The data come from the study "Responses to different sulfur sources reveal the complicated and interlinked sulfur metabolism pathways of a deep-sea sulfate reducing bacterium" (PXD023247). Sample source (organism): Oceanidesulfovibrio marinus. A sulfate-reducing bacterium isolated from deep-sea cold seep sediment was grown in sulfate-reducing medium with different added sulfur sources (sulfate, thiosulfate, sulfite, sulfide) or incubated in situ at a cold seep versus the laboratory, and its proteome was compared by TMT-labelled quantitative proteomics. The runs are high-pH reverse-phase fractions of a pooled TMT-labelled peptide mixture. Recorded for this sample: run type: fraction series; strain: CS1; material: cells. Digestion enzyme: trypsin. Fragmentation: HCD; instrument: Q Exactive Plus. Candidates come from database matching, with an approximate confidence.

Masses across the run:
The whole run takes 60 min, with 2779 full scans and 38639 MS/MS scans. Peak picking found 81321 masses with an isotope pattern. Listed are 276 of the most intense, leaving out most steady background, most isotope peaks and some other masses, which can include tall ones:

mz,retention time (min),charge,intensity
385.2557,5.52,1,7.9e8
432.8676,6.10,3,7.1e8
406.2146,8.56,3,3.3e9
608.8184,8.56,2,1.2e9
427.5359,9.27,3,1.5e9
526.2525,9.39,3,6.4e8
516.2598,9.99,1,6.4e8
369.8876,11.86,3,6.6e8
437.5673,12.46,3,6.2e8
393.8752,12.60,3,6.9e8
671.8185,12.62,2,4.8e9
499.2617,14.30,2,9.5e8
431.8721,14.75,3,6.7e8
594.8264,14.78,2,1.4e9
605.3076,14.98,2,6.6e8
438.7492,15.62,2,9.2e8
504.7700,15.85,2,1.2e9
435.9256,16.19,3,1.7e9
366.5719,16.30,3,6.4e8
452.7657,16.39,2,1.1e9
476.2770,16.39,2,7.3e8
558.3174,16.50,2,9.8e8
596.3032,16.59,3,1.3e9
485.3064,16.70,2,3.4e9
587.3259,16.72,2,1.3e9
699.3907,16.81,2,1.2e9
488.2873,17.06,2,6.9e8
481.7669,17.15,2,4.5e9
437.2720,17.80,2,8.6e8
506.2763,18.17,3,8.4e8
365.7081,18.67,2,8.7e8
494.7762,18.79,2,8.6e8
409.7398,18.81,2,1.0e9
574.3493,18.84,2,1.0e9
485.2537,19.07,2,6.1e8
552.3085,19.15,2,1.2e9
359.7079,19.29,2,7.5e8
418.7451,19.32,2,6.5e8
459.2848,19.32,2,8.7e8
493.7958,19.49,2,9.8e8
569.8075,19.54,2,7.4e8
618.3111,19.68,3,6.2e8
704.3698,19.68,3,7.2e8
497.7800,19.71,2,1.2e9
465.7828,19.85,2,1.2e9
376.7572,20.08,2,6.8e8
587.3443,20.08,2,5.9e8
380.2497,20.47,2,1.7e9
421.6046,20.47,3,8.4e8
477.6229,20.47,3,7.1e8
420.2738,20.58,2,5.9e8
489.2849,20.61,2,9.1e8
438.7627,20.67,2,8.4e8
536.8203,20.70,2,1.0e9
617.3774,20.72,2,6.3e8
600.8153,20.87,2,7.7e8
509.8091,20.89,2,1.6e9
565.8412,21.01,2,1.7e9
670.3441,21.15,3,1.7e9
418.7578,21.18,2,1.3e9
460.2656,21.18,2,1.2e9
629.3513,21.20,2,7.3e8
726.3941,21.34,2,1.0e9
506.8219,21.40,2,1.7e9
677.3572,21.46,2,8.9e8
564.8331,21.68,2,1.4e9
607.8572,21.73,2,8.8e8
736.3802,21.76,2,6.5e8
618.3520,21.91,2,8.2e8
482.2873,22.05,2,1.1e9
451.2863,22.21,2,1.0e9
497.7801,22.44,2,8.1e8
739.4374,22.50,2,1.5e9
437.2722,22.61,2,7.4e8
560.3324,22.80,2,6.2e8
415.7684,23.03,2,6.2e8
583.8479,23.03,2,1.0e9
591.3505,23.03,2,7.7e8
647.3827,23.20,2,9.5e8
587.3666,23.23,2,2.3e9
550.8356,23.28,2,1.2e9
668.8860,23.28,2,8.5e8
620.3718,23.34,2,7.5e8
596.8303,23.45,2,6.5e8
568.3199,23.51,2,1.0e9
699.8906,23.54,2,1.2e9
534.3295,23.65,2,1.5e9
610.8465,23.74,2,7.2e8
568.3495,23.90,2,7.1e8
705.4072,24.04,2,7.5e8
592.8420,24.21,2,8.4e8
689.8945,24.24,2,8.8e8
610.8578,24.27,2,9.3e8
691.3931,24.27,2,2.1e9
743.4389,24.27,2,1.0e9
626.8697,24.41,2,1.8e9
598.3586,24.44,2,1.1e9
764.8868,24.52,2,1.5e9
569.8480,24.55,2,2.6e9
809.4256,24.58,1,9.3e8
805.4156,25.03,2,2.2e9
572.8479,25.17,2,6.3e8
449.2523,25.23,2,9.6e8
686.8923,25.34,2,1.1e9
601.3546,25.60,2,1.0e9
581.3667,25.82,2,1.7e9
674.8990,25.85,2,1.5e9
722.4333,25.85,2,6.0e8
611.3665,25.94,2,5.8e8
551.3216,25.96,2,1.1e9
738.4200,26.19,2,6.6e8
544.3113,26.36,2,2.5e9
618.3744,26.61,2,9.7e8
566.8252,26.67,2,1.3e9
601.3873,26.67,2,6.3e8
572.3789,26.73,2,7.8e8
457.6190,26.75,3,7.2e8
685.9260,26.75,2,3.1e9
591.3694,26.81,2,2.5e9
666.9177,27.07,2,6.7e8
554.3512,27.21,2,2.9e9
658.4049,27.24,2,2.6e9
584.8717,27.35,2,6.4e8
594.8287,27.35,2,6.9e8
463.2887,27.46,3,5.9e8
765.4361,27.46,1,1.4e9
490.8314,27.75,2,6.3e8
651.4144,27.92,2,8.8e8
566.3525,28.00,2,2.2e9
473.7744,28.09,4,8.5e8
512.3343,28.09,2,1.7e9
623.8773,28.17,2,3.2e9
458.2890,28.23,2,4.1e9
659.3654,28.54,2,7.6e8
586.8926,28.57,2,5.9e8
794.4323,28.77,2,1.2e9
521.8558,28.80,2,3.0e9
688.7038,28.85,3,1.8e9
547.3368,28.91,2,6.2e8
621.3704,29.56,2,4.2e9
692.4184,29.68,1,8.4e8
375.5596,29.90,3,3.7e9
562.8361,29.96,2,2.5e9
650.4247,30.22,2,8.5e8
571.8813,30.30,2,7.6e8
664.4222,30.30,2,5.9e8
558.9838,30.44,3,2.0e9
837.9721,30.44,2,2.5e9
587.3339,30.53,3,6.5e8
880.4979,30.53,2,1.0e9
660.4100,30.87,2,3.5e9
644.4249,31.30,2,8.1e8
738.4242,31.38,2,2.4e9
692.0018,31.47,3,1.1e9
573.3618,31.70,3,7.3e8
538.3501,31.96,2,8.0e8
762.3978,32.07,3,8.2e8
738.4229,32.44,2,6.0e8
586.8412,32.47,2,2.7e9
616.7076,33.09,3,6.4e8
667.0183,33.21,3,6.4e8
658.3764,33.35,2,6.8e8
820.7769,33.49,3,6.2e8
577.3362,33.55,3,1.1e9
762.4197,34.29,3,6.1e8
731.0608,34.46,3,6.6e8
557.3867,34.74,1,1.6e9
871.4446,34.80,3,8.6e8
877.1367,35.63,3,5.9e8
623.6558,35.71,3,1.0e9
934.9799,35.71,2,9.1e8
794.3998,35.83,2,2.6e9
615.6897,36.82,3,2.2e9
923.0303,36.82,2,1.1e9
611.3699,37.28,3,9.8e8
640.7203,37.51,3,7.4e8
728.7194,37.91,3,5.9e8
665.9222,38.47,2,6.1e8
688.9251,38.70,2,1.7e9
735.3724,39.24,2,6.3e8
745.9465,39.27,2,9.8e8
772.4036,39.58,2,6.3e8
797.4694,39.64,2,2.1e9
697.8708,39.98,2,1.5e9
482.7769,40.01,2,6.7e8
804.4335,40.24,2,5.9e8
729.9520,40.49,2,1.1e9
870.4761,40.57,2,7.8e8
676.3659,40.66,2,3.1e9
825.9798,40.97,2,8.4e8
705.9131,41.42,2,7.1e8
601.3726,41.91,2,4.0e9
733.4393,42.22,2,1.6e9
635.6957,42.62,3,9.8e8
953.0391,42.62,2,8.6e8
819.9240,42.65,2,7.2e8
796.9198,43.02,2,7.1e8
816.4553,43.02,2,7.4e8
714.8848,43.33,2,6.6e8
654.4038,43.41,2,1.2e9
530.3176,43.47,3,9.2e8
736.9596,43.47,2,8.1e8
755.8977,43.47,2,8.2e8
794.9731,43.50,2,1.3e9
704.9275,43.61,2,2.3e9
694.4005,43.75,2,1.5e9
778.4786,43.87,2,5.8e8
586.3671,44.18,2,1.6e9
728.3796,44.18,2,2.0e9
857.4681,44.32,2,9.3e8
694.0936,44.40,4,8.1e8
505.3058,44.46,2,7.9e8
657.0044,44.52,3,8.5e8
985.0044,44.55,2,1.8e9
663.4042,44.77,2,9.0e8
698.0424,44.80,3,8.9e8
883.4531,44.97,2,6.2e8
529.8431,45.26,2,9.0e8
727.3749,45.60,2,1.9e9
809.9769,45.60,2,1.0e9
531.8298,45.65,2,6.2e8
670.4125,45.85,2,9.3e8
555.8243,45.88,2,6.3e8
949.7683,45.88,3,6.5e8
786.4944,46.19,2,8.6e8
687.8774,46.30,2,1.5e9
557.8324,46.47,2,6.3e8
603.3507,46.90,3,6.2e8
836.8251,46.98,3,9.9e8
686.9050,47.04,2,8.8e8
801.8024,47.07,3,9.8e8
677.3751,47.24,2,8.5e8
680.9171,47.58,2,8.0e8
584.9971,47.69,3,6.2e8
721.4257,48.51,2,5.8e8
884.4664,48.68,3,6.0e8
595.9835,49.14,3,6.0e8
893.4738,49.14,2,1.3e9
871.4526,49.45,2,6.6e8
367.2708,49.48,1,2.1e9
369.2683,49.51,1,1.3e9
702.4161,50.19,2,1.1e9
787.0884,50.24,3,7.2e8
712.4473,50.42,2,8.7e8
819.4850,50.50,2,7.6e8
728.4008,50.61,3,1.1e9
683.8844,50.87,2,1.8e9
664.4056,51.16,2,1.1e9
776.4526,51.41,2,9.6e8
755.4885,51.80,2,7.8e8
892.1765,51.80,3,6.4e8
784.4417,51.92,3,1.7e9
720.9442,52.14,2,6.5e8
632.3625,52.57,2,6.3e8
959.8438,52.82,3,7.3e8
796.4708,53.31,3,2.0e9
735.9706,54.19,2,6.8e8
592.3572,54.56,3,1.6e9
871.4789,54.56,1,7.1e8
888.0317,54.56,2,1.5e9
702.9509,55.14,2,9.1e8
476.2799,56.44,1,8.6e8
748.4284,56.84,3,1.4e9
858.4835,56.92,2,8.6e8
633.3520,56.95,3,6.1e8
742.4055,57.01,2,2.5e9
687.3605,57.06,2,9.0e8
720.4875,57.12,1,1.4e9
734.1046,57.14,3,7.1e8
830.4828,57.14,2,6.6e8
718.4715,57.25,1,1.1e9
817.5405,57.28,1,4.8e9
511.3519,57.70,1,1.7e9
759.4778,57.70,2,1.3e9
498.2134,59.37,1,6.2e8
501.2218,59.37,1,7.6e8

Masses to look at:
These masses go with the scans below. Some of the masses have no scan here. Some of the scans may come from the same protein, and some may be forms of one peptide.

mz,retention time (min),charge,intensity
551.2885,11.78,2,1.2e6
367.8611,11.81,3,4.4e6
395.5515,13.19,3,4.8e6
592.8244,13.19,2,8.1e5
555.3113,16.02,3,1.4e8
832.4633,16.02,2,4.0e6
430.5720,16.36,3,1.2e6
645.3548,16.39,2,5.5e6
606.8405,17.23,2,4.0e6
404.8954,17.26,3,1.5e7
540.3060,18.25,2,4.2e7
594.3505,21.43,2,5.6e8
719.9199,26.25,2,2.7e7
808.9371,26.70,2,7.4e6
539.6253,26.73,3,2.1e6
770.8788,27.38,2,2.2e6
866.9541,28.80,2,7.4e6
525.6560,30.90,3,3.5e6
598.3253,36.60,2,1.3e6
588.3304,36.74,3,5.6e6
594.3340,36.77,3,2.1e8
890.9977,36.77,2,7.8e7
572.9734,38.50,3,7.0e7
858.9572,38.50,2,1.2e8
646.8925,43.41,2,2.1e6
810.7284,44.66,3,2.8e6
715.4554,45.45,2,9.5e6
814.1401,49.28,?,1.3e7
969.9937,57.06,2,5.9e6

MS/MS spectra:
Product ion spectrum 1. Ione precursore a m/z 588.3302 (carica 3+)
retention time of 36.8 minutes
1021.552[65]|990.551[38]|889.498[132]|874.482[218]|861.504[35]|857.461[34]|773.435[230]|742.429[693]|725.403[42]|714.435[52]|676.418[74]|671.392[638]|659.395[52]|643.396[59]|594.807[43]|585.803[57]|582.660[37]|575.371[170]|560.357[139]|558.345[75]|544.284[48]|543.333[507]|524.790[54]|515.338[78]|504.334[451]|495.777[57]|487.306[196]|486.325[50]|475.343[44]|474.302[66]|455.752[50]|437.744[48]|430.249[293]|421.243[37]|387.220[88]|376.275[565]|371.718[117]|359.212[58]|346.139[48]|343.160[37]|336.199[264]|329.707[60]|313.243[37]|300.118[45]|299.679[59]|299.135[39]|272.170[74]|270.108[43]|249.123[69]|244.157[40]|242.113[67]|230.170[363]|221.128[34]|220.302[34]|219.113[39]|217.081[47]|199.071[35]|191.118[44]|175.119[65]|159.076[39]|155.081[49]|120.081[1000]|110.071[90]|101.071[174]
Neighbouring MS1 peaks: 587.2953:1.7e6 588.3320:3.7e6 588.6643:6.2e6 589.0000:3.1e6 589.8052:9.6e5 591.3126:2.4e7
Labelled peaks:
imm Q 101.071
imm F 120.081
internal-AF-CO 191.118
internal-TD(-18.01) 199.071
internal-AF 219.113
internal-FT-CO 221.128
intact tag 230.170
y2-NH3++ 244.157
internal-FT 249.123
internal-D(-18.01)TA 270.108
internal-TD(-18.01)T 300.118
y4-H2O++ 329.707
internal-FTD(-18.01) 346.139
b1 359.212
y1 376.275
y5++ 387.220
b2 430.249
y6++ 437.744
y2-H2O 486.325
y2-NH3 487.306
y2 504.334
a3 515.338
b3 543.333
y3-NH3 558.345
y3 575.371
a4 643.396
y4-NH3 659.395
b4 671.392
y4 676.418
a5 714.435
b5-NH3 725.403
b5 742.429
y5 773.435
y6-NH3 857.461
a6 861.504
y6 874.482
b6 889.498
b7 990.551
y7 1021.552
Best candidate: (+229.16)-EALQAFTD(-18.01)TAQK(+229.16), 0.85

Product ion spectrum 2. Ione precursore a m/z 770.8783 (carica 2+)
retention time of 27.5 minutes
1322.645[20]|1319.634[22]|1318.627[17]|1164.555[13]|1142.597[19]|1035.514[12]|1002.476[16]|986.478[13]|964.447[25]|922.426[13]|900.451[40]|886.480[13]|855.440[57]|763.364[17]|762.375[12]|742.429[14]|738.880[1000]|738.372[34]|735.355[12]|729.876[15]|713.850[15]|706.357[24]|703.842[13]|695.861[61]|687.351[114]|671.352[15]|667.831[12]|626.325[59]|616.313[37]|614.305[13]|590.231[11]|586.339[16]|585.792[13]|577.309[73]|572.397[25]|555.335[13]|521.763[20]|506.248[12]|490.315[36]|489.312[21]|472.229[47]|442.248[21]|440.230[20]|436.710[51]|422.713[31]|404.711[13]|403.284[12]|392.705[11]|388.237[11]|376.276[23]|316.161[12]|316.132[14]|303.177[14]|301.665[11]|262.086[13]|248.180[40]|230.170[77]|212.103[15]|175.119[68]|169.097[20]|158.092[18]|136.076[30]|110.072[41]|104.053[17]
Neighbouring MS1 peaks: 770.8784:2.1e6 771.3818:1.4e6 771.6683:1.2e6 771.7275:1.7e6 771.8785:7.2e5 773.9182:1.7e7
Labelled peaks:
imm M 104.053
y1-NH3 158.092
y1 175.119
intact tag 230.170
y3-NH3 316.161
b2-CH4SO 442.248
b2 506.248
b3-CH4SO 555.335
y5 577.309
parent-CH4SO++ 738.880
b6-CH4SO 900.451
y8 922.426
b6 964.447
y9 1035.514
y10 1164.555
Best candidate: (+229.16)-M(+15.99)ELSEEPFSAR, 0.90

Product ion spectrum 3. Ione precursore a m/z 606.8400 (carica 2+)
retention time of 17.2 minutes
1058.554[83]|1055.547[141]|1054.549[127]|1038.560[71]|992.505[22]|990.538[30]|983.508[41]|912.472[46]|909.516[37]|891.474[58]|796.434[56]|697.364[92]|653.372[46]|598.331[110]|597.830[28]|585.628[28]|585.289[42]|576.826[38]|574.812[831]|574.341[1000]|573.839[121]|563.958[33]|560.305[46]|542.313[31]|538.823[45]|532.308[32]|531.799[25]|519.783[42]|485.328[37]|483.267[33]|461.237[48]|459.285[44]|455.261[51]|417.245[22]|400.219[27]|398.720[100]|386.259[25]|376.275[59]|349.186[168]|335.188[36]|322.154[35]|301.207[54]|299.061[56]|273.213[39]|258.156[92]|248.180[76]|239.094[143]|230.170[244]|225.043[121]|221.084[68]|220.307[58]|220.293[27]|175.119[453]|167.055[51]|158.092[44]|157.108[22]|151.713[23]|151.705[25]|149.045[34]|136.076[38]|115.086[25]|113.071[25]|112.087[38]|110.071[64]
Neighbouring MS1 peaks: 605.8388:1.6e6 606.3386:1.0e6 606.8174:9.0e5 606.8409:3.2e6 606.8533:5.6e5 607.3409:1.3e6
Labelled peaks:
imm H 110.071
imm R-NH3 112.087
y1-H2O 157.108
y1-NH3 158.092
y1 175.119
intact tag 230.170
a1 273.213
b1 301.207
b4++ 349.186
b5++ 398.720
y3-NH3 400.219
y3 417.245
b6++ 455.261
b2 461.237
b7++ 519.783
a3 532.308
b3 560.305
parent-H2O++ 597.830
parent-NH3++ 598.331
y5 653.372
b4 697.364
b5 796.434
b6 909.516
y7 912.472
b7 1038.560
Best candidate: (+229.16)-AC(+57.02)VHVLER, 0.99

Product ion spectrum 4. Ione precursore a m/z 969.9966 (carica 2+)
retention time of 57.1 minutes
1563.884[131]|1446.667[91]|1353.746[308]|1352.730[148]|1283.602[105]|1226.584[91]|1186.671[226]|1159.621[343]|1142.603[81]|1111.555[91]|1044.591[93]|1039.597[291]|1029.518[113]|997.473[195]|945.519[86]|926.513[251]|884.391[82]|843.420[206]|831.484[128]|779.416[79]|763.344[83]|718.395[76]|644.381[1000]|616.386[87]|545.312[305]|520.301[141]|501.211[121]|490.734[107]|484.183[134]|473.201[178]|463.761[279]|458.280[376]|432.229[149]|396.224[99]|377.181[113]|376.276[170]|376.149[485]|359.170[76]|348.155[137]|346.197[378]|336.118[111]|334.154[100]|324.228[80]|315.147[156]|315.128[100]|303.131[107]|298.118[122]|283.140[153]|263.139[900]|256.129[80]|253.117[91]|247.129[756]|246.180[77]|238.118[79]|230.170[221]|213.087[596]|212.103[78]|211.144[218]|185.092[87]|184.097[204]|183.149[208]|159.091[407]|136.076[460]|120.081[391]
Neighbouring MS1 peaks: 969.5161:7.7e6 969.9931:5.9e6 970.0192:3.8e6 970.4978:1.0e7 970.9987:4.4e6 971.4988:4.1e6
Labelled peaks:
imm F 120.081
imm Y 136.076
imm W 159.091
intact tag 230.170
y2 253.117
internal-PNA 283.140
internal-QGE 315.128
internal-PNAL 396.224
b2 432.229
internal-WQGE 501.211
b3 545.312
a4 616.386
b4 644.381
b7 926.513
b8 1039.597
b9 1186.671
Best candidate: (+229.16)-SDLVPNALFWQGEAY, 0.99

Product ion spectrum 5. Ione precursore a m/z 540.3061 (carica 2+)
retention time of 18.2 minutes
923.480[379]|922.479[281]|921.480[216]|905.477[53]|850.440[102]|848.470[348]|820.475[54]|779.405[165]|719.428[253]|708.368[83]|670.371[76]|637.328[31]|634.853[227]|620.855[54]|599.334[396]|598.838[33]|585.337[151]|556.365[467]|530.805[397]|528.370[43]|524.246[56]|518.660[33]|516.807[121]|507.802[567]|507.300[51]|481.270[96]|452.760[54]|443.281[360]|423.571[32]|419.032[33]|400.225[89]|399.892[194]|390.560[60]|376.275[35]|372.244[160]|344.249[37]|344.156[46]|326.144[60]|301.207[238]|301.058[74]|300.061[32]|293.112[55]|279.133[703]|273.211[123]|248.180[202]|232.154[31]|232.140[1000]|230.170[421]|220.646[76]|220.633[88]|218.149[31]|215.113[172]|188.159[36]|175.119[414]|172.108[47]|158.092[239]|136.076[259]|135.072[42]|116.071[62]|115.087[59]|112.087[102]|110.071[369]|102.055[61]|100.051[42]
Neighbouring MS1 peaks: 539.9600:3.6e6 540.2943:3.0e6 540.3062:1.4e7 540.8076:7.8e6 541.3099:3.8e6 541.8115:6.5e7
Labelled peaks:
imm E 102.055
imm R-NH3 112.087
imm Y 136.076
y1-NH3 158.092
y1 175.119
y2-NH3 215.113
intact tag 230.170
y2 232.140
a1 273.211
internal-YE 293.112
b1 301.207
y3-NH3 344.156
a2 344.249
b2 372.244
b3 443.281
y4 524.246
a4 528.370
b4 556.365
y5 637.328
y6 708.368
b5 719.428
y7 779.405
a6 820.475
b6 848.470
Best candidate: (+229.16)-AAAIYEGR, 0.99

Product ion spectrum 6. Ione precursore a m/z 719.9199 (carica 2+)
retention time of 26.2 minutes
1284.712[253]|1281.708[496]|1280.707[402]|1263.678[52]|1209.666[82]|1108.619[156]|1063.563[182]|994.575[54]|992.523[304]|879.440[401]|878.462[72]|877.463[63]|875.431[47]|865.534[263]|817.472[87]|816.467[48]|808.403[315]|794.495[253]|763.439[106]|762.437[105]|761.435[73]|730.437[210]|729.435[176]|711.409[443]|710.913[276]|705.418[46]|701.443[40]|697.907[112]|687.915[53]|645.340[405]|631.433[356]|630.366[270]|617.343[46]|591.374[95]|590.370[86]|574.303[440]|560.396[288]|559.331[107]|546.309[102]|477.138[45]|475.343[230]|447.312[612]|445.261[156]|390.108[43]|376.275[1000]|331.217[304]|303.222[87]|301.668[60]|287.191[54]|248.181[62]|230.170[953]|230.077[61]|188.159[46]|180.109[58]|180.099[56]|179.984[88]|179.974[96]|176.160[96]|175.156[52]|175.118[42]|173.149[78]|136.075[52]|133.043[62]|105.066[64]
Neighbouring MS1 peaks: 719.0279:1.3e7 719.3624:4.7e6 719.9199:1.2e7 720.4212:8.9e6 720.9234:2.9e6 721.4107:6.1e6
Labelled peaks:
imm Y 136.075
intact tag 230.170
a1 303.222
b1 331.217
y1 376.275
b2 445.261
y2 447.312
a3 546.309
y3 560.396
b3 574.303
a4 617.343
y4 631.433
b4 645.340
parent-H2O++ 710.913
parent-NH3++ 711.409
y5 794.495
b5 808.403
y6 865.534
b6 879.440
b7 992.523
y7 994.575
b8 1063.563
y8 1108.619
Best candidate: (+229.16)-TNEAYAIAK(+229.16), 0.99

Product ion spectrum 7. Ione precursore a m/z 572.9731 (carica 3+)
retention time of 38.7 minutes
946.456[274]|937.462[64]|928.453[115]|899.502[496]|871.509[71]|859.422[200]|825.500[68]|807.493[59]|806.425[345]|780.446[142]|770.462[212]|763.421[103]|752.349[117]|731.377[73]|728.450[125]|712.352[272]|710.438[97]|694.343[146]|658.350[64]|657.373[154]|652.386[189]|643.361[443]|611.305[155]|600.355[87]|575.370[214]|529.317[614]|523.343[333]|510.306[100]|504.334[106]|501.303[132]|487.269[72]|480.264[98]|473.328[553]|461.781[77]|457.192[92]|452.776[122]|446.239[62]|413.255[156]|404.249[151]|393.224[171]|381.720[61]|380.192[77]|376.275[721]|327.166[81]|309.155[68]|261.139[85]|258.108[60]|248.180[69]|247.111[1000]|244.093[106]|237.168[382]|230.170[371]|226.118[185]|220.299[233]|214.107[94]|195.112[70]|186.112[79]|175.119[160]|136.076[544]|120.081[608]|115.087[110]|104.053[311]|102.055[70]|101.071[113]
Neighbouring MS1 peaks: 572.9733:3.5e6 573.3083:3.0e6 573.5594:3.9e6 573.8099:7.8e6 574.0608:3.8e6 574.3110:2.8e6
Labelled peaks:
imm Q 101.071
imm E 102.055
imm M 104.053
imm F 120.081
imm Y 136.076
intact tag 230.170
y1 376.275
y4-H2O++ 381.720
y2 523.343
b4 643.361
y3 652.386
y4-NH3 763.421
y4 780.446
b5 806.425
b6 937.462
Best candidate: (+229.16)-EVGQYMQEFK(+229.16), 0.99
Probable second peptide in the scan: (+229.16)-YSMTFSPQTPPPPGTPK(+229.16) (4+, m/z 573.56): y2 473.328, b2 480.264, b3 611.305, b4 712.352, y5 728.450, y6 825.500, b5 859.422, b6 946.456

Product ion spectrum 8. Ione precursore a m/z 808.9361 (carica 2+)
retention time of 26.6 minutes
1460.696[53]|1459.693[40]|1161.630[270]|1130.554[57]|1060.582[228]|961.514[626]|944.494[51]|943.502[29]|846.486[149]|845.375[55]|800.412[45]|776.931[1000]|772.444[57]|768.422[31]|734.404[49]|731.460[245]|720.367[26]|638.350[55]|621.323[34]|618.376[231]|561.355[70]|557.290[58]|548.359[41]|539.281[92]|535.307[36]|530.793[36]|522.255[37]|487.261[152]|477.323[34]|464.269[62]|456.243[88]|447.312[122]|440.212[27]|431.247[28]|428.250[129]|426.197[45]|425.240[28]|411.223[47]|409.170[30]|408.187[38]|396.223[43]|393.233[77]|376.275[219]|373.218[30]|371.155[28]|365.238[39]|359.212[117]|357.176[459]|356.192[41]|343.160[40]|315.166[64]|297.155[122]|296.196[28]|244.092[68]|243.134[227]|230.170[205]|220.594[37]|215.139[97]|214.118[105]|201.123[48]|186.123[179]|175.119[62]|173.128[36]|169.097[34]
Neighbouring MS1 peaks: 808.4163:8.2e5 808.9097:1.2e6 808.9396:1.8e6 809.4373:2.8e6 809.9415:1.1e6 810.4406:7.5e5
Labelled peaks:
intact tag 230.170
a1 365.238
y1 376.275
b1 393.233
b2 464.269
y2 477.323
b3 535.307
y3 548.359
parent-CH4SO++ 776.931
parent-NH3++ 800.412
Best candidate: (+229.16)-YAANC(+57.02)M(+15.99)LATK(+229.16), 0.90

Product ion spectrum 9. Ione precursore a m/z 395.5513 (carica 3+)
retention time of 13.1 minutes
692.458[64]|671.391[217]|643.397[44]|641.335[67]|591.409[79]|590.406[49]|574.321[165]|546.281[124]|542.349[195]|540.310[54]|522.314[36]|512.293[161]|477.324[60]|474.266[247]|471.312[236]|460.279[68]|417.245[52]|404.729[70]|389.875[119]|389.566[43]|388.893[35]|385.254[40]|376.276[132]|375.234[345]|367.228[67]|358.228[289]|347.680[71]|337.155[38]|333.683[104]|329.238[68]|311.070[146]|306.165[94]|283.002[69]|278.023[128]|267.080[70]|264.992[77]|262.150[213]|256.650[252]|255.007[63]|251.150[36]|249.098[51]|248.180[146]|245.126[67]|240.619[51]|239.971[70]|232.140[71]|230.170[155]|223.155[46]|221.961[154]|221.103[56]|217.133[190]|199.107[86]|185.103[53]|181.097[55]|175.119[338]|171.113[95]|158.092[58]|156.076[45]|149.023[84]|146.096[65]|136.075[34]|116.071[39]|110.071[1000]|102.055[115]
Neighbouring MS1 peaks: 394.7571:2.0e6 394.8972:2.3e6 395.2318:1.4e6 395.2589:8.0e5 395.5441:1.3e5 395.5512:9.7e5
Labelled peaks:
imm E 102.055
imm H 110.071
y1-NH3 158.092
y1 175.119
intact tag 230.170
y5++ 306.165
b1 329.238
b4-NH3++ 347.680
parent-NH3+++ 389.875
y3 417.245
b2 460.279
y4 474.266
b3 574.321
Best candidate: (+229.16)-VMNHGLER, 0.99
Probable second peptide in the scan: (+229.16)-QLAEHISR (3+, m/z 394.90): y2 262.150, y3 375.234, b2 471.312, y4 512.293, b3 542.349, y5 641.335, b4 671.391

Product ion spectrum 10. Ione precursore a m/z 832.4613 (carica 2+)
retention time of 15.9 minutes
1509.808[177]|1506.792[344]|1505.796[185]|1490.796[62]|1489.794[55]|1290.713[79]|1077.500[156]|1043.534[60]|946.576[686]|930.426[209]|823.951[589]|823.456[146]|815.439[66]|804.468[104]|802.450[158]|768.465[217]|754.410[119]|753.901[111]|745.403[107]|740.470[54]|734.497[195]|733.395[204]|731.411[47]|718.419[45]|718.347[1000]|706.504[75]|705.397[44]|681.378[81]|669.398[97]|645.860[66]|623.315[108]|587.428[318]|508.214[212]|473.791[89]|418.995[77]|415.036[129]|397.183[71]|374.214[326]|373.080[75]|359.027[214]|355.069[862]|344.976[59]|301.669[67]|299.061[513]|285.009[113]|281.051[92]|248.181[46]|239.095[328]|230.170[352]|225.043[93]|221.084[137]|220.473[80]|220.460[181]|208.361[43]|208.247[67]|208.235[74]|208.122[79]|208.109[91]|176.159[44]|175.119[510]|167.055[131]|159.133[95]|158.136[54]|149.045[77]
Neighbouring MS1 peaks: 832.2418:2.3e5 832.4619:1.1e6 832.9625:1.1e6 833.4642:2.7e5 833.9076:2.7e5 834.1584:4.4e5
Labelled peaks:
y1 175.119
intact tag 230.170
y3 374.214
b1 587.428
b7++ 645.860
b8++ 681.378
a2 706.504
y6 718.347
b2 734.497
b9++ 745.403
parent-H2O++ 823.456
parent-NH3++ 823.951
y8 930.426
b4 946.576
y9 1077.500
b7 1290.713
b9 1489.794
b9 M+1 1490.796
Best candidate: (+229.16)-K(+229.16)FPDSQEAQR, 0.98

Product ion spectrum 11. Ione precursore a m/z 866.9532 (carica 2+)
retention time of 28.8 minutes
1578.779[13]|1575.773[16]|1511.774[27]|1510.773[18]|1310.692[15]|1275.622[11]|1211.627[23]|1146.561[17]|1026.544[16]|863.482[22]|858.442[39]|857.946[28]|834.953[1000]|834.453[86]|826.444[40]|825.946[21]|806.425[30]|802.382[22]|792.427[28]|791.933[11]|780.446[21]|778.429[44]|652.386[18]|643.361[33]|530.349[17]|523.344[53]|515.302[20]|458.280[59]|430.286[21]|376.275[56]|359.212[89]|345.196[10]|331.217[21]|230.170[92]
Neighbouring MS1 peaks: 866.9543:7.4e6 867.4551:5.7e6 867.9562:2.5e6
Compared with scan 7, this peptide measures about 15.99 Da heavier. The peaks in common include that scan's b4, b5, y1, y2, y3 and y4.
Labelled peaks:
intact tag 230.170
a1 331.217
b1 359.212
y1 376.275
a2 430.286
b2 458.280
b3 515.302
y2 523.344
b4 643.361
y3 652.386
a5 778.429
y4 780.446
b5 806.425
parent-CH4SO++ 834.953
parent-H2O++ 857.946
parent-NH3++ 858.442
y5-CH4SO 863.482
y6-CH4SO 1026.544
b8-CH4SO 1146.561
y8-CH4SO 1211.627
y8 1275.622
y9-CH4SO 1310.692
Best candidate: (+229.16)-EVGQYM(+15.99)QEFK(+229.16), 0.99

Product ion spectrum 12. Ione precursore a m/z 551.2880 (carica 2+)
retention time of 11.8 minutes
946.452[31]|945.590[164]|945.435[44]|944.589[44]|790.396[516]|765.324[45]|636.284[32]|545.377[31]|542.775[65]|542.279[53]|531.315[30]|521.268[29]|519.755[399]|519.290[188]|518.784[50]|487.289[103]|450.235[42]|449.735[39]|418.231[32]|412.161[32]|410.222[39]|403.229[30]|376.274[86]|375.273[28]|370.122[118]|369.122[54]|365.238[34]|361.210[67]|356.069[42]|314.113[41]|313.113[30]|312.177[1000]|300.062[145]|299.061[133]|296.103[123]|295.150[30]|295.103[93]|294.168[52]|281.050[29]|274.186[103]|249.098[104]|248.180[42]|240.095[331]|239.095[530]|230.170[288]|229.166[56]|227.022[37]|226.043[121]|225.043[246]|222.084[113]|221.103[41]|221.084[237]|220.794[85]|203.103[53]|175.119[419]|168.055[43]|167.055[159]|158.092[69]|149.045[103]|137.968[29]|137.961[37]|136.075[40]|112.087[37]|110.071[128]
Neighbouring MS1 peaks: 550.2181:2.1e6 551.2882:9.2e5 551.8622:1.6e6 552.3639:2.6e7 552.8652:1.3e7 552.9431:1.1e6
Labelled peaks:
imm H 110.071
imm R-NH3 112.087
y1-NH3 158.092
y1 175.119
intact tag 230.170
y2-H2O 294.168
y2-NH3 295.150
y2 312.177
b1 361.210
b2 418.231
b3 531.315
parent-H2O++ 542.279
parent-NH3++ 542.775
b6 790.396
Best candidate: (+229.16)-MGIGSDHR, 0.95

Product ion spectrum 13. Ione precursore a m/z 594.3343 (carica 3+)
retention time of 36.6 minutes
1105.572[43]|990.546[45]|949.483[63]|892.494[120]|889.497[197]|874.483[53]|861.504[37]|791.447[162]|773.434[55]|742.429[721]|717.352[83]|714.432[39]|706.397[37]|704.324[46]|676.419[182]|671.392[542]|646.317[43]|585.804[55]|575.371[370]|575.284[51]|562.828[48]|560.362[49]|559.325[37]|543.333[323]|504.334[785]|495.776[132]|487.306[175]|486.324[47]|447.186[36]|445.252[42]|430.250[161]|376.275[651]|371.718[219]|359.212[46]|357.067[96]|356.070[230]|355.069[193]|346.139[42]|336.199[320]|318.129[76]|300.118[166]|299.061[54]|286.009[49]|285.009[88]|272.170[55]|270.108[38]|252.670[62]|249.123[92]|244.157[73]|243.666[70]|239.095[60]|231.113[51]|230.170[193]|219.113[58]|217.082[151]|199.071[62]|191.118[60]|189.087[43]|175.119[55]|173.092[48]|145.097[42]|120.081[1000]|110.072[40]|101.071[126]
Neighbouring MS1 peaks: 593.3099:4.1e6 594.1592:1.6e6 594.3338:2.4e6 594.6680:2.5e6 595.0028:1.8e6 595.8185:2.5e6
Against scan 1, the neutral mass is about 18.01 Da heavier. Shared peaks include scan 1's b4, b5, b6, b7, y1, y2, y3 and y4. Moved by the same mass: scan 1's y5 to 791.447, y6 to 892.494.
Labelled peaks:
imm Q 101.071
imm F 120.081
internal-TA-CO 145.097
internal-TA 173.092
internal-TD-CO 189.087
internal-AF-CO 191.118
internal-TD-H2O 199.071
internal-TD 217.082
internal-AF 219.113
intact tag 230.170
internal-FT-H2O 231.113
y2-NH3++ 244.157
internal-FT 249.123
y2++ 252.670
internal-TDT-H2O 300.118
internal-TDT 318.129
b1 359.212
y1 376.275
b2 430.250
y2-H2O 486.324
y2-NH3 487.306
y2 504.334
b3 543.333
y3 575.371
b4 671.392
y4 676.419
a5 714.432
b5 742.429
y5-H2O 773.434
y5 791.447
a6 861.504
y6-H2O 874.483
b6 889.497
y6 892.494
b7 990.546
b8 1105.572
Best candidate: (+229.16)-EALQAFTDTAQK(+229.16), 0.99

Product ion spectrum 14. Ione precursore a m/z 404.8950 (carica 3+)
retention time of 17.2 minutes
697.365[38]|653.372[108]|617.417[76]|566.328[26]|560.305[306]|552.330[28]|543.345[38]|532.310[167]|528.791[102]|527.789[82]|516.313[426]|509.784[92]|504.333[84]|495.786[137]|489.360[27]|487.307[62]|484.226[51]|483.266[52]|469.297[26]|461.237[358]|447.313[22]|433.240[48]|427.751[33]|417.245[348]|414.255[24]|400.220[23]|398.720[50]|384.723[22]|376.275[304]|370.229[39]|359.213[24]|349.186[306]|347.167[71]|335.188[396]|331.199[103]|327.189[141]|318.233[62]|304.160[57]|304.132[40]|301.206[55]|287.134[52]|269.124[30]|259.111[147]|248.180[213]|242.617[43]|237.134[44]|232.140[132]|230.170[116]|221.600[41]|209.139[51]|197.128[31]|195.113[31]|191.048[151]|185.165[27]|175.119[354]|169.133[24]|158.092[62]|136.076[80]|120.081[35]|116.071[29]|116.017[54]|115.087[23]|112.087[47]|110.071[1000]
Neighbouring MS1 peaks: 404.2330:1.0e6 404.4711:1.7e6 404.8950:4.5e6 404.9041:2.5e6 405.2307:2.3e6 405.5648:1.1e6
Same neutral mass as scan 3, in a different charge state and at about the same time. Shared peaks include scan 3's b2, b3, b4, b4++, b5++, y1, y3 and y5.
Labelled peaks:
imm H 110.071
imm R-NH3 112.087
y1-NH3 158.092
y1 175.119
internal-VH-CO 209.139
intact tag 230.170
internal-VH 237.134
y2-NH3 287.134
b1 301.206
y2 304.160
y5++ 327.189
b4++ 349.186
b5++ 398.720
y3-NH3 400.220
y3 417.245
a2 433.240
b2 461.237
y4 516.313
a3 532.310
b3 560.305
y5 653.372
b4 697.365
Best candidate: (+229.16)-AC(+57.02)VHVLER, 0.99

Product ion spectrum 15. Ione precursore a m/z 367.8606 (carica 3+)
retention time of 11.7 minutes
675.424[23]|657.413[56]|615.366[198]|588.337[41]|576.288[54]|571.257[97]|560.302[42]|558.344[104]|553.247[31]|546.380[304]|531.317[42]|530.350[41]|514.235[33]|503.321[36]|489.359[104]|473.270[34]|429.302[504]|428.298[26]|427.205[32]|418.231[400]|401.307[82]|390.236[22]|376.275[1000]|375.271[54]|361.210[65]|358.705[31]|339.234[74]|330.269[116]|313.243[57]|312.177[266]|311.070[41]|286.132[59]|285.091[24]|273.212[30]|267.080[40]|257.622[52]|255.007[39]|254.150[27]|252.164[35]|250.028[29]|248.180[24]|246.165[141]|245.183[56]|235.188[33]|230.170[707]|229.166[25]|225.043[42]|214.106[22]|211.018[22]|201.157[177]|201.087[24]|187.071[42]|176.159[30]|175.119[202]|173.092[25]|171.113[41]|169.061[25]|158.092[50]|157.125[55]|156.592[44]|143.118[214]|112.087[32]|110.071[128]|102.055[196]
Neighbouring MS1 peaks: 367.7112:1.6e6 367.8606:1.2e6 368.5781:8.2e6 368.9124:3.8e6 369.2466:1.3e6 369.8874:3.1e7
The same neutral mass as scan 12, at another charge and at about the same time. The peaks in common include scan 12's b1, b2, b3, y1 and y2.
Labelled peaks:
imm H 110.071
imm R-NH3 112.087
y2++ 156.592
y1-NH3 158.092
y1 175.119
y3++ 214.106
intact tag 230.170
y4++ 257.622
y5++ 286.132
y2 312.177
b1 361.210
a2 390.236
b2 418.231
y3 427.205
a3 503.321
y4 514.235
b3 531.317
y5-H2O 553.247
y5 571.257
b4 588.337
Best candidate: (+229.16)-MGIGSDHR, 0.99

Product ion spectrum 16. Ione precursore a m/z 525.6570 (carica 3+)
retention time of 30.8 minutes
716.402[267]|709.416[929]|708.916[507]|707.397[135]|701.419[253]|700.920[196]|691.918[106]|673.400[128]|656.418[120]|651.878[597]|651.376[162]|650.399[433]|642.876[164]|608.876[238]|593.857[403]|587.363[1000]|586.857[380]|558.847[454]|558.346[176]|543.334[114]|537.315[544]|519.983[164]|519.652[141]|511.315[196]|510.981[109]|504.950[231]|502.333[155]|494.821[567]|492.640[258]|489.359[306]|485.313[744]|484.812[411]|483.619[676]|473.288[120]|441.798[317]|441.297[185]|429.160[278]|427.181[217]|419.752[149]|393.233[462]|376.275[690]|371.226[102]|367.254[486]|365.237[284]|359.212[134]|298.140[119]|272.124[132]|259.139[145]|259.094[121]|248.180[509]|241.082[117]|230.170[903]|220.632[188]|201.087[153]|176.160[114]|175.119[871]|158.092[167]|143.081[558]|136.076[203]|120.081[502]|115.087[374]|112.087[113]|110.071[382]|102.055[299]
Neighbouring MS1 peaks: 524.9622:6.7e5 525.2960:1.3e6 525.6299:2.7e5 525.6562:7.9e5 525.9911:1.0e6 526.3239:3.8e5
Labelled peaks:
imm E 102.055
imm R-NH3 112.087
y1-NH3 158.092
y1 175.119
intact tag 230.170
y2-NH3 259.139
b1 359.212
y6++ 494.821
y4 502.333
parent-H2O+++ 519.652
parent-NH3+++ 519.983
b5++ 537.315
y7-H2O++ 543.334
b6++ 593.857
y8++ 608.876
b7++ 650.399
b8-H2O++ 691.918
b8++ 700.920
b8++ M+1 701.419
Best candidate: (+229.16)-ELDK(+229.16)EILTR, 0.99

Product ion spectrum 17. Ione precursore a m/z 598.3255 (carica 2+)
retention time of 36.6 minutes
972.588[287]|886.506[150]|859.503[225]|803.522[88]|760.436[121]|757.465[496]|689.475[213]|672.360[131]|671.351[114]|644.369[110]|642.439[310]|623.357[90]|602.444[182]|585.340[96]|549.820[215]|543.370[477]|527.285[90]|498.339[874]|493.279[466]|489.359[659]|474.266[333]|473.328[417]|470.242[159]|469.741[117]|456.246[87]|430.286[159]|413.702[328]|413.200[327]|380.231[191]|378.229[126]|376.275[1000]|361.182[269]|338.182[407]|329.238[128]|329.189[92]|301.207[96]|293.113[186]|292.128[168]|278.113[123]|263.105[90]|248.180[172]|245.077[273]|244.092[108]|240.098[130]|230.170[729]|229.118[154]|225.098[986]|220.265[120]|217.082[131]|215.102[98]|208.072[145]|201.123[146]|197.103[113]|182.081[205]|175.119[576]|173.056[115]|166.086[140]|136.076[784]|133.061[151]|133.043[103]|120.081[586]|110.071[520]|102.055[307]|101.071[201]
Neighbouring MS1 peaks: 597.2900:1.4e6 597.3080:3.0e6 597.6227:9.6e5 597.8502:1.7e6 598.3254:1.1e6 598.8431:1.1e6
Labelled peaks:
imm Q 101.071
imm E 102.055
imm Y 136.076
y1 182.081
intact tag 230.170
y2-H2O 292.128
y2-NH3 293.113
b1 329.238
b2 430.286
b3 543.370
b4 642.439
b5 757.465
b6 886.506
Best candidate: (+229.16)-VTIVDEQY, 0.99

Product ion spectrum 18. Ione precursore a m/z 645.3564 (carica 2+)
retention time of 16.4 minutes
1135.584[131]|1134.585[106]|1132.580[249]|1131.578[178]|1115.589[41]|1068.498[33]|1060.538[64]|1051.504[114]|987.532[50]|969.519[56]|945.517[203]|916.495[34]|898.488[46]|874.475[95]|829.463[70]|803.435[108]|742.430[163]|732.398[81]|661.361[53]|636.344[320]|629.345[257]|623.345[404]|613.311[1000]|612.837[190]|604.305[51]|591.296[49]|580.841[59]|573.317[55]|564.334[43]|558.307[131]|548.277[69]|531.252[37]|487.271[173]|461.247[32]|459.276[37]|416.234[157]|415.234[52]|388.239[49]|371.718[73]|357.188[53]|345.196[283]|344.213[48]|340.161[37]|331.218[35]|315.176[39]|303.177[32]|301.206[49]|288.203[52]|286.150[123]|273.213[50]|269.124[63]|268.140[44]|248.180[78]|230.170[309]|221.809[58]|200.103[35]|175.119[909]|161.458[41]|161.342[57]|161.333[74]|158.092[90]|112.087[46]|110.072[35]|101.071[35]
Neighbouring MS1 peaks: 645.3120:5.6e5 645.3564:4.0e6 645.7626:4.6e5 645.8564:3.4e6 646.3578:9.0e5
Labelled peaks:
imm Q 101.071
imm R-NH3 112.087
y1-NH3 158.092
y1 175.119
internal-AQ 200.103
intact tag 230.170
y2-NH3 286.150
y2 303.177
b1 345.196
y3-NH3 357.188
a2 388.239
b2 416.234
a3 459.276
y4 461.247
b3 487.271
y5-NH3 531.252
y5 548.277
b4 558.307
b5 629.345
parent-H2O++ 636.344
y6 661.361
y7 732.398
b6 742.430
y8 803.435
b7 829.463
y9 874.475
b8-H2O 898.488
b8 916.495
y10 945.517
b9-H2O 969.519
b9 987.532
b10 1115.589
Best candidate: (+229.16)-DAAAAISSAQR, 0.99

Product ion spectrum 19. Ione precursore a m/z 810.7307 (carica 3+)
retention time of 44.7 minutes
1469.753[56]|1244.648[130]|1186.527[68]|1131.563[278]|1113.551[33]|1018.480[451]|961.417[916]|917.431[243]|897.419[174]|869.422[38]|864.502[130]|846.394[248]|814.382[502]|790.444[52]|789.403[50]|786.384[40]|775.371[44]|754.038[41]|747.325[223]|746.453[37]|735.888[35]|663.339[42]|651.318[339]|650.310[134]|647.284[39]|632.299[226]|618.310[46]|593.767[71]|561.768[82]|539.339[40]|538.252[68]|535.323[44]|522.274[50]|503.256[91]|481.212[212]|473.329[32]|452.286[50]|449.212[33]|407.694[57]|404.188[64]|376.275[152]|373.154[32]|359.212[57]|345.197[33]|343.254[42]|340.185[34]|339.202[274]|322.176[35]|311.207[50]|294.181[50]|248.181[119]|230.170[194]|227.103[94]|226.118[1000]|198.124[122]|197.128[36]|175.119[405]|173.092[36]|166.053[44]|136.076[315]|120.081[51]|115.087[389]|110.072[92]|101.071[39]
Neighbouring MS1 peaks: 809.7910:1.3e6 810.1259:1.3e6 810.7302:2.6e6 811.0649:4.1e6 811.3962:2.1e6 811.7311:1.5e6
Labelled peaks:
imm Q 101.071
imm Y 136.076
internal-TA 173.092
y1 175.119
internal-PQ-CO 198.124
internal-PQ 226.118
intact tag 230.170
internal-PQL 339.202
b1 359.212
internal-M(+15.99)PQ 373.154
y3 404.188
internal-PQLL 452.286
y4 503.256
b2 522.274
y5 632.299
b3 651.318
y6 747.325
a4 786.384
b4 814.382
y7 846.394
b5-CH4SO 897.419
y8 917.431
b5 961.417
y9 1018.480
y10-H2O 1113.551
y10 1131.563
b7 1186.527
y11 1244.648
y13 1469.753
Best candidate: (+229.16)-EYEYM(+15.99)PQLLTAVDEVNDR, 0.99

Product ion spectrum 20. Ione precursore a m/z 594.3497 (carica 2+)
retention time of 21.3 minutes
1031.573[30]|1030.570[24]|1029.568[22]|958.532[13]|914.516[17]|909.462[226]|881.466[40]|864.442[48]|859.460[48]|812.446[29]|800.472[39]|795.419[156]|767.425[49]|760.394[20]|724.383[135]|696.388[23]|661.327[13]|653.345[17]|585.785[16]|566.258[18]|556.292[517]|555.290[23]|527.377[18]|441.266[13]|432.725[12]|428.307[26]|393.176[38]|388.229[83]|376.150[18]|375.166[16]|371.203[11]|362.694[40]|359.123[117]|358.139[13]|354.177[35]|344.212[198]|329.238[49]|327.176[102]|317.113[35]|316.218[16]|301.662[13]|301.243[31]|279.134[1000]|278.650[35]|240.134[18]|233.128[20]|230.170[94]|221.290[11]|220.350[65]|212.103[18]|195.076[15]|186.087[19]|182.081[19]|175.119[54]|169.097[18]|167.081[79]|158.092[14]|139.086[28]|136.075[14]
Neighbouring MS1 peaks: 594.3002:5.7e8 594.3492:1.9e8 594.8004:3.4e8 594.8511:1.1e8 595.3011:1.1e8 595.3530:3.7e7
Labelled peaks:
y1-NH3 158.092
y1 175.119
intact tag 230.170
a1 301.243
b1 329.238
y3-NH3 371.203
y3 388.229
b2 428.307
b3 527.377
y6 661.327
y7 760.394
b6 800.472
y8 859.460
b7 914.516
Best candidate: (+229.16)-VVVGTDNVR, 0.90

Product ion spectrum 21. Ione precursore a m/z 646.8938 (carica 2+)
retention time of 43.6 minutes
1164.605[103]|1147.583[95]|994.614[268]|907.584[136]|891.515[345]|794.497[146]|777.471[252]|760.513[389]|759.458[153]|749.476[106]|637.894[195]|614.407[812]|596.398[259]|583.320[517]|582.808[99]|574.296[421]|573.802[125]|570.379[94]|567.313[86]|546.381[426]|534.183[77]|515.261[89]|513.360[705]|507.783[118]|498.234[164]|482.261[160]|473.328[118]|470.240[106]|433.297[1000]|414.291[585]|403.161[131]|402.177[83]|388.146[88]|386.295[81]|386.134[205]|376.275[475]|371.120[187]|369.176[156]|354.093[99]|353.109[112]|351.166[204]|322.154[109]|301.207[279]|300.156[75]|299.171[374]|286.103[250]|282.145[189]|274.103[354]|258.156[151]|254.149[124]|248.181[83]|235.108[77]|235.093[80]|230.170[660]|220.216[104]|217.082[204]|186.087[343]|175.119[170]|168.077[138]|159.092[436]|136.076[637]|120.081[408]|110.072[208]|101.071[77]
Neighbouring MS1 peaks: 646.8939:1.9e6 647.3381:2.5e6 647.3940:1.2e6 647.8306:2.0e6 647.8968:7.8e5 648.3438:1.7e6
Labelled peaks:
a1 101.071
imm F 120.081
b2-H2O 168.077
b2 186.087
intact tag 230.170
b3-NH3 282.145
b3 299.171
b4-NH3 369.176
y1 376.275
y2 433.297
b5-H2O 515.261
y3 546.381
y5 760.513
y6 907.584
y7 994.614
Best candidate: QGISFITIGK(+229.16), 0.99

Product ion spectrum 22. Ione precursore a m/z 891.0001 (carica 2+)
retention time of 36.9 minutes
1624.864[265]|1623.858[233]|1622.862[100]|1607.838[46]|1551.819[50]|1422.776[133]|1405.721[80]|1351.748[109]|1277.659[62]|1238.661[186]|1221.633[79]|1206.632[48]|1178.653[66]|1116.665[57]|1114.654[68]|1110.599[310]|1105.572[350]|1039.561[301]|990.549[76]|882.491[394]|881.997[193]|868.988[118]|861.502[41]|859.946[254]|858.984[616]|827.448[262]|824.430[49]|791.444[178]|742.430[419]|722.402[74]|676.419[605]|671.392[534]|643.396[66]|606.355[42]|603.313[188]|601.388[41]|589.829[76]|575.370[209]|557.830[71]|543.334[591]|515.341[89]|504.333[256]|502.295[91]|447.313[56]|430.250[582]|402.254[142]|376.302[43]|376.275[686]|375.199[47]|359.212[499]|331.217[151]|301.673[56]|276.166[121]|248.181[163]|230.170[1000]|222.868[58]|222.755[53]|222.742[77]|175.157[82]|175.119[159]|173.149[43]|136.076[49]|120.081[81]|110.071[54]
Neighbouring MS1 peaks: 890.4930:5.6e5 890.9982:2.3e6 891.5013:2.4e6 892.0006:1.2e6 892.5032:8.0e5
The same neutral mass as scan 13, in a different charge state and at about the same time. Recurring here: scan 13's b5, b7, b8, y1, y2, y3, y4 and y5.
Labelled peaks:
imm F 120.081
intact tag 230.170
a1 331.217
b1 359.212
y1 376.275
a2 402.254
b2 430.250
y2 504.333
a3 515.341
b3 543.334
y3 575.370
a4 643.396
b4 671.392
y4 676.419
b5 742.430
y5 791.444
parent-H2O++ 881.997
parent-H2O++ M+1 882.491
b7 990.549
y7 1039.561
b8 1105.572
y8 1110.599
y9-NH3 1221.633
y9 1238.661
b10 1277.659
y10 1351.748
b11 1405.721
y11 1422.776
Best candidate: (+229.16)-EALQAFTDTAQK(+229.16), 0.99

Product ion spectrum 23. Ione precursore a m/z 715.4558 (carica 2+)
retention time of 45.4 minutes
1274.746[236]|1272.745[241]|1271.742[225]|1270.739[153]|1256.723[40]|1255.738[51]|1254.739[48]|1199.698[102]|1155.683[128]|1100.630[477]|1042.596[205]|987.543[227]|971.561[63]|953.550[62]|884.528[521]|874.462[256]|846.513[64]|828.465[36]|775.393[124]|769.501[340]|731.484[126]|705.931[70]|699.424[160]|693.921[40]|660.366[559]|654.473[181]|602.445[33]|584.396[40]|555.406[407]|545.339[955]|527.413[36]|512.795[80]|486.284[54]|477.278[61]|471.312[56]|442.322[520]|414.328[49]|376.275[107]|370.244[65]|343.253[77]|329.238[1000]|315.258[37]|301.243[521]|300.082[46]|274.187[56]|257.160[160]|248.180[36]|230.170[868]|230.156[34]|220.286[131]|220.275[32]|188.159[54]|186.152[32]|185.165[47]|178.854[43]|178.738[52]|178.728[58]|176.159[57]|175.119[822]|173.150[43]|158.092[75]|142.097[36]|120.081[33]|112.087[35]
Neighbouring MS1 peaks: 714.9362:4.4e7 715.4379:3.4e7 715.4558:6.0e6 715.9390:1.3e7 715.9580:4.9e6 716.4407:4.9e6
Labelled peaks:
intact tag 230.170
a1 315.258
b1 343.253
y1 376.275
b2 471.312
b3 584.396
y3 602.445
b4 699.424
y4 731.484
b5 828.465
y5 846.513
Best candidate: (+229.16)-LQLN(+0.98)ELIK(+229.16), 0.75

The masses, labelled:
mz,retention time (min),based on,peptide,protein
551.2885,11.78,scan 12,(+229.16)-MGIGSDHR,UDP-glucose 6-dehydrogenase (A0A6P1ZMD2)
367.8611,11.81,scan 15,(+229.16)-MGIGSDHR,UDP-glucose 6-dehydrogenase (A0A6P1ZMD2)
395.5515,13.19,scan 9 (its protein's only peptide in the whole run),(+229.16)-VMNHGLER,Fic family protein (A0ABX6NI70) (rests on one peptide)
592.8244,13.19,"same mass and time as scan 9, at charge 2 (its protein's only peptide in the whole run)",(+229.16)-VMNHGLER,Fic family protein (A0ABX6NI70) (rests on one peptide)
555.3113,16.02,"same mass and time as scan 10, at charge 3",(+229.16)-K(+229.16)FPDSQEAQR,ygbF
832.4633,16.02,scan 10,(+229.16)-K(+229.16)FPDSQEAQR,ygbF
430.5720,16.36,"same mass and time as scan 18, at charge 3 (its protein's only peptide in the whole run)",(+229.16)-DAAAAISSAQR,cobB (rests on one peptide)
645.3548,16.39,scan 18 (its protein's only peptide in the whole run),(+229.16)-DAAAAISSAQR,cobB (rests on one peptide)
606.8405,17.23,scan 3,(+229.16)-AC(+57.02)VHVLER,fcl
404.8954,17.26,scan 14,(+229.16)-AC(+57.02)VHVLER,fcl
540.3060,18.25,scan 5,(+229.16)-AAAIYEGR,argG
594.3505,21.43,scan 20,(+229.16)-VVVGTDNVR,UDP-glucose 6-dehydrogenase (A0A6P1ZMD2)
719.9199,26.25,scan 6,(+229.16)-TNEAYAIAK(+229.16),fcl
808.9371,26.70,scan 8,(+229.16)-YAANC(+57.02)M(+15.99)LATK(+229.16),UDP-glucose 6-dehydrogenase (A0A6P1ZMD2)
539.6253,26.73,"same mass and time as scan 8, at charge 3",(+229.16)-YAANC(+57.02)M(+15.99)LATK(+229.16),UDP-glucose 6-dehydrogenase (A0A6P1ZMD2)
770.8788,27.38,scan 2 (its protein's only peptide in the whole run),(+229.16)-M(+15.99)ELSEEPFSAR,histidine kinase (A0ABX6NGT2) (rests on one peptide)
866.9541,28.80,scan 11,(+229.16)-EVGQYM(+15.99)QEFK(+229.16),UDP-glucose 6-dehydrogenase (A0A6P1ZMD2)
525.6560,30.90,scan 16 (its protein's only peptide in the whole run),(+229.16)-ELDK(+229.16)EILTR,Uncharacterized protein (A0A6P1ZGG5) (rests on one peptide)
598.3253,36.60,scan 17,(+229.16)-VTIVDEQY,UDP-glucose 6-dehydrogenase (A0A6P1ZMD2)
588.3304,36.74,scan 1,(+229.16)-EALQAFTD(-18.01)TAQK(+229.16),argG
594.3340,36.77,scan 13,(+229.16)-EALQAFTDTAQK(+229.16),argG
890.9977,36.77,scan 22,(+229.16)-EALQAFTDTAQK(+229.16),argG
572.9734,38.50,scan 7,(+229.16)-EVGQYMQEFK(+229.16),UDP-glucose 6-dehydrogenase (A0A6P1ZMD2)
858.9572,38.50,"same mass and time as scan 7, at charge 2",(+229.16)-EVGQYMQEFK(+229.16),UDP-glucose 6-dehydrogenase (A0A6P1ZMD2)
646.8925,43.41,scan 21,QGISFITIGK(+229.16),ygbF
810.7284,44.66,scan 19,(+229.16)-EYEYM(+15.99)PQLLTAVDEVNDR,UDP-glucose 6-dehydrogenase (A0A6P1ZMD2)
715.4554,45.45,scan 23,(+229.16)-LQLN(+0.98)ELIK(+229.16) (uncertain),"ygbF, if the peptide is right"
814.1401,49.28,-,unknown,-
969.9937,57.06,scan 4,(+229.16)-SDLVPNALFWQGEAY,ygbF

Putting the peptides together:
- Scans 1, 5, 13 and 22: 2 peptides of Argininosuccinate synthase (argG, A0A6P1ZFM9). These scans cover residues 80-87 and 324-335 of its 400 residues.
- Scans 3, 6 and 14: 2 peptides of GDP-L-fucose synthase (fcl, A0ABX6NF16). These scans cover residues 133-141 and 258-265 of its 350 residues.
- Scans 4, 10 and 21: 3 peptides of Tol-pal system protein YbgF (ygbF, A0A6P1ZIG2). These scans cover residues 183-197, 230-239 and 253-262 of its 271 residues. Scan 23 may belong here too.
- Scans 7, 8, 11, 12, 15, 17, 19 and 20: 6 peptides of UDP-glucose 6-dehydrogenase (DQK91_06730, A0A6P1ZMD2). These scans cover residues 105-114, 171-179, 211-220, 243-250, 280-297 and 375-382 of its 445 residues.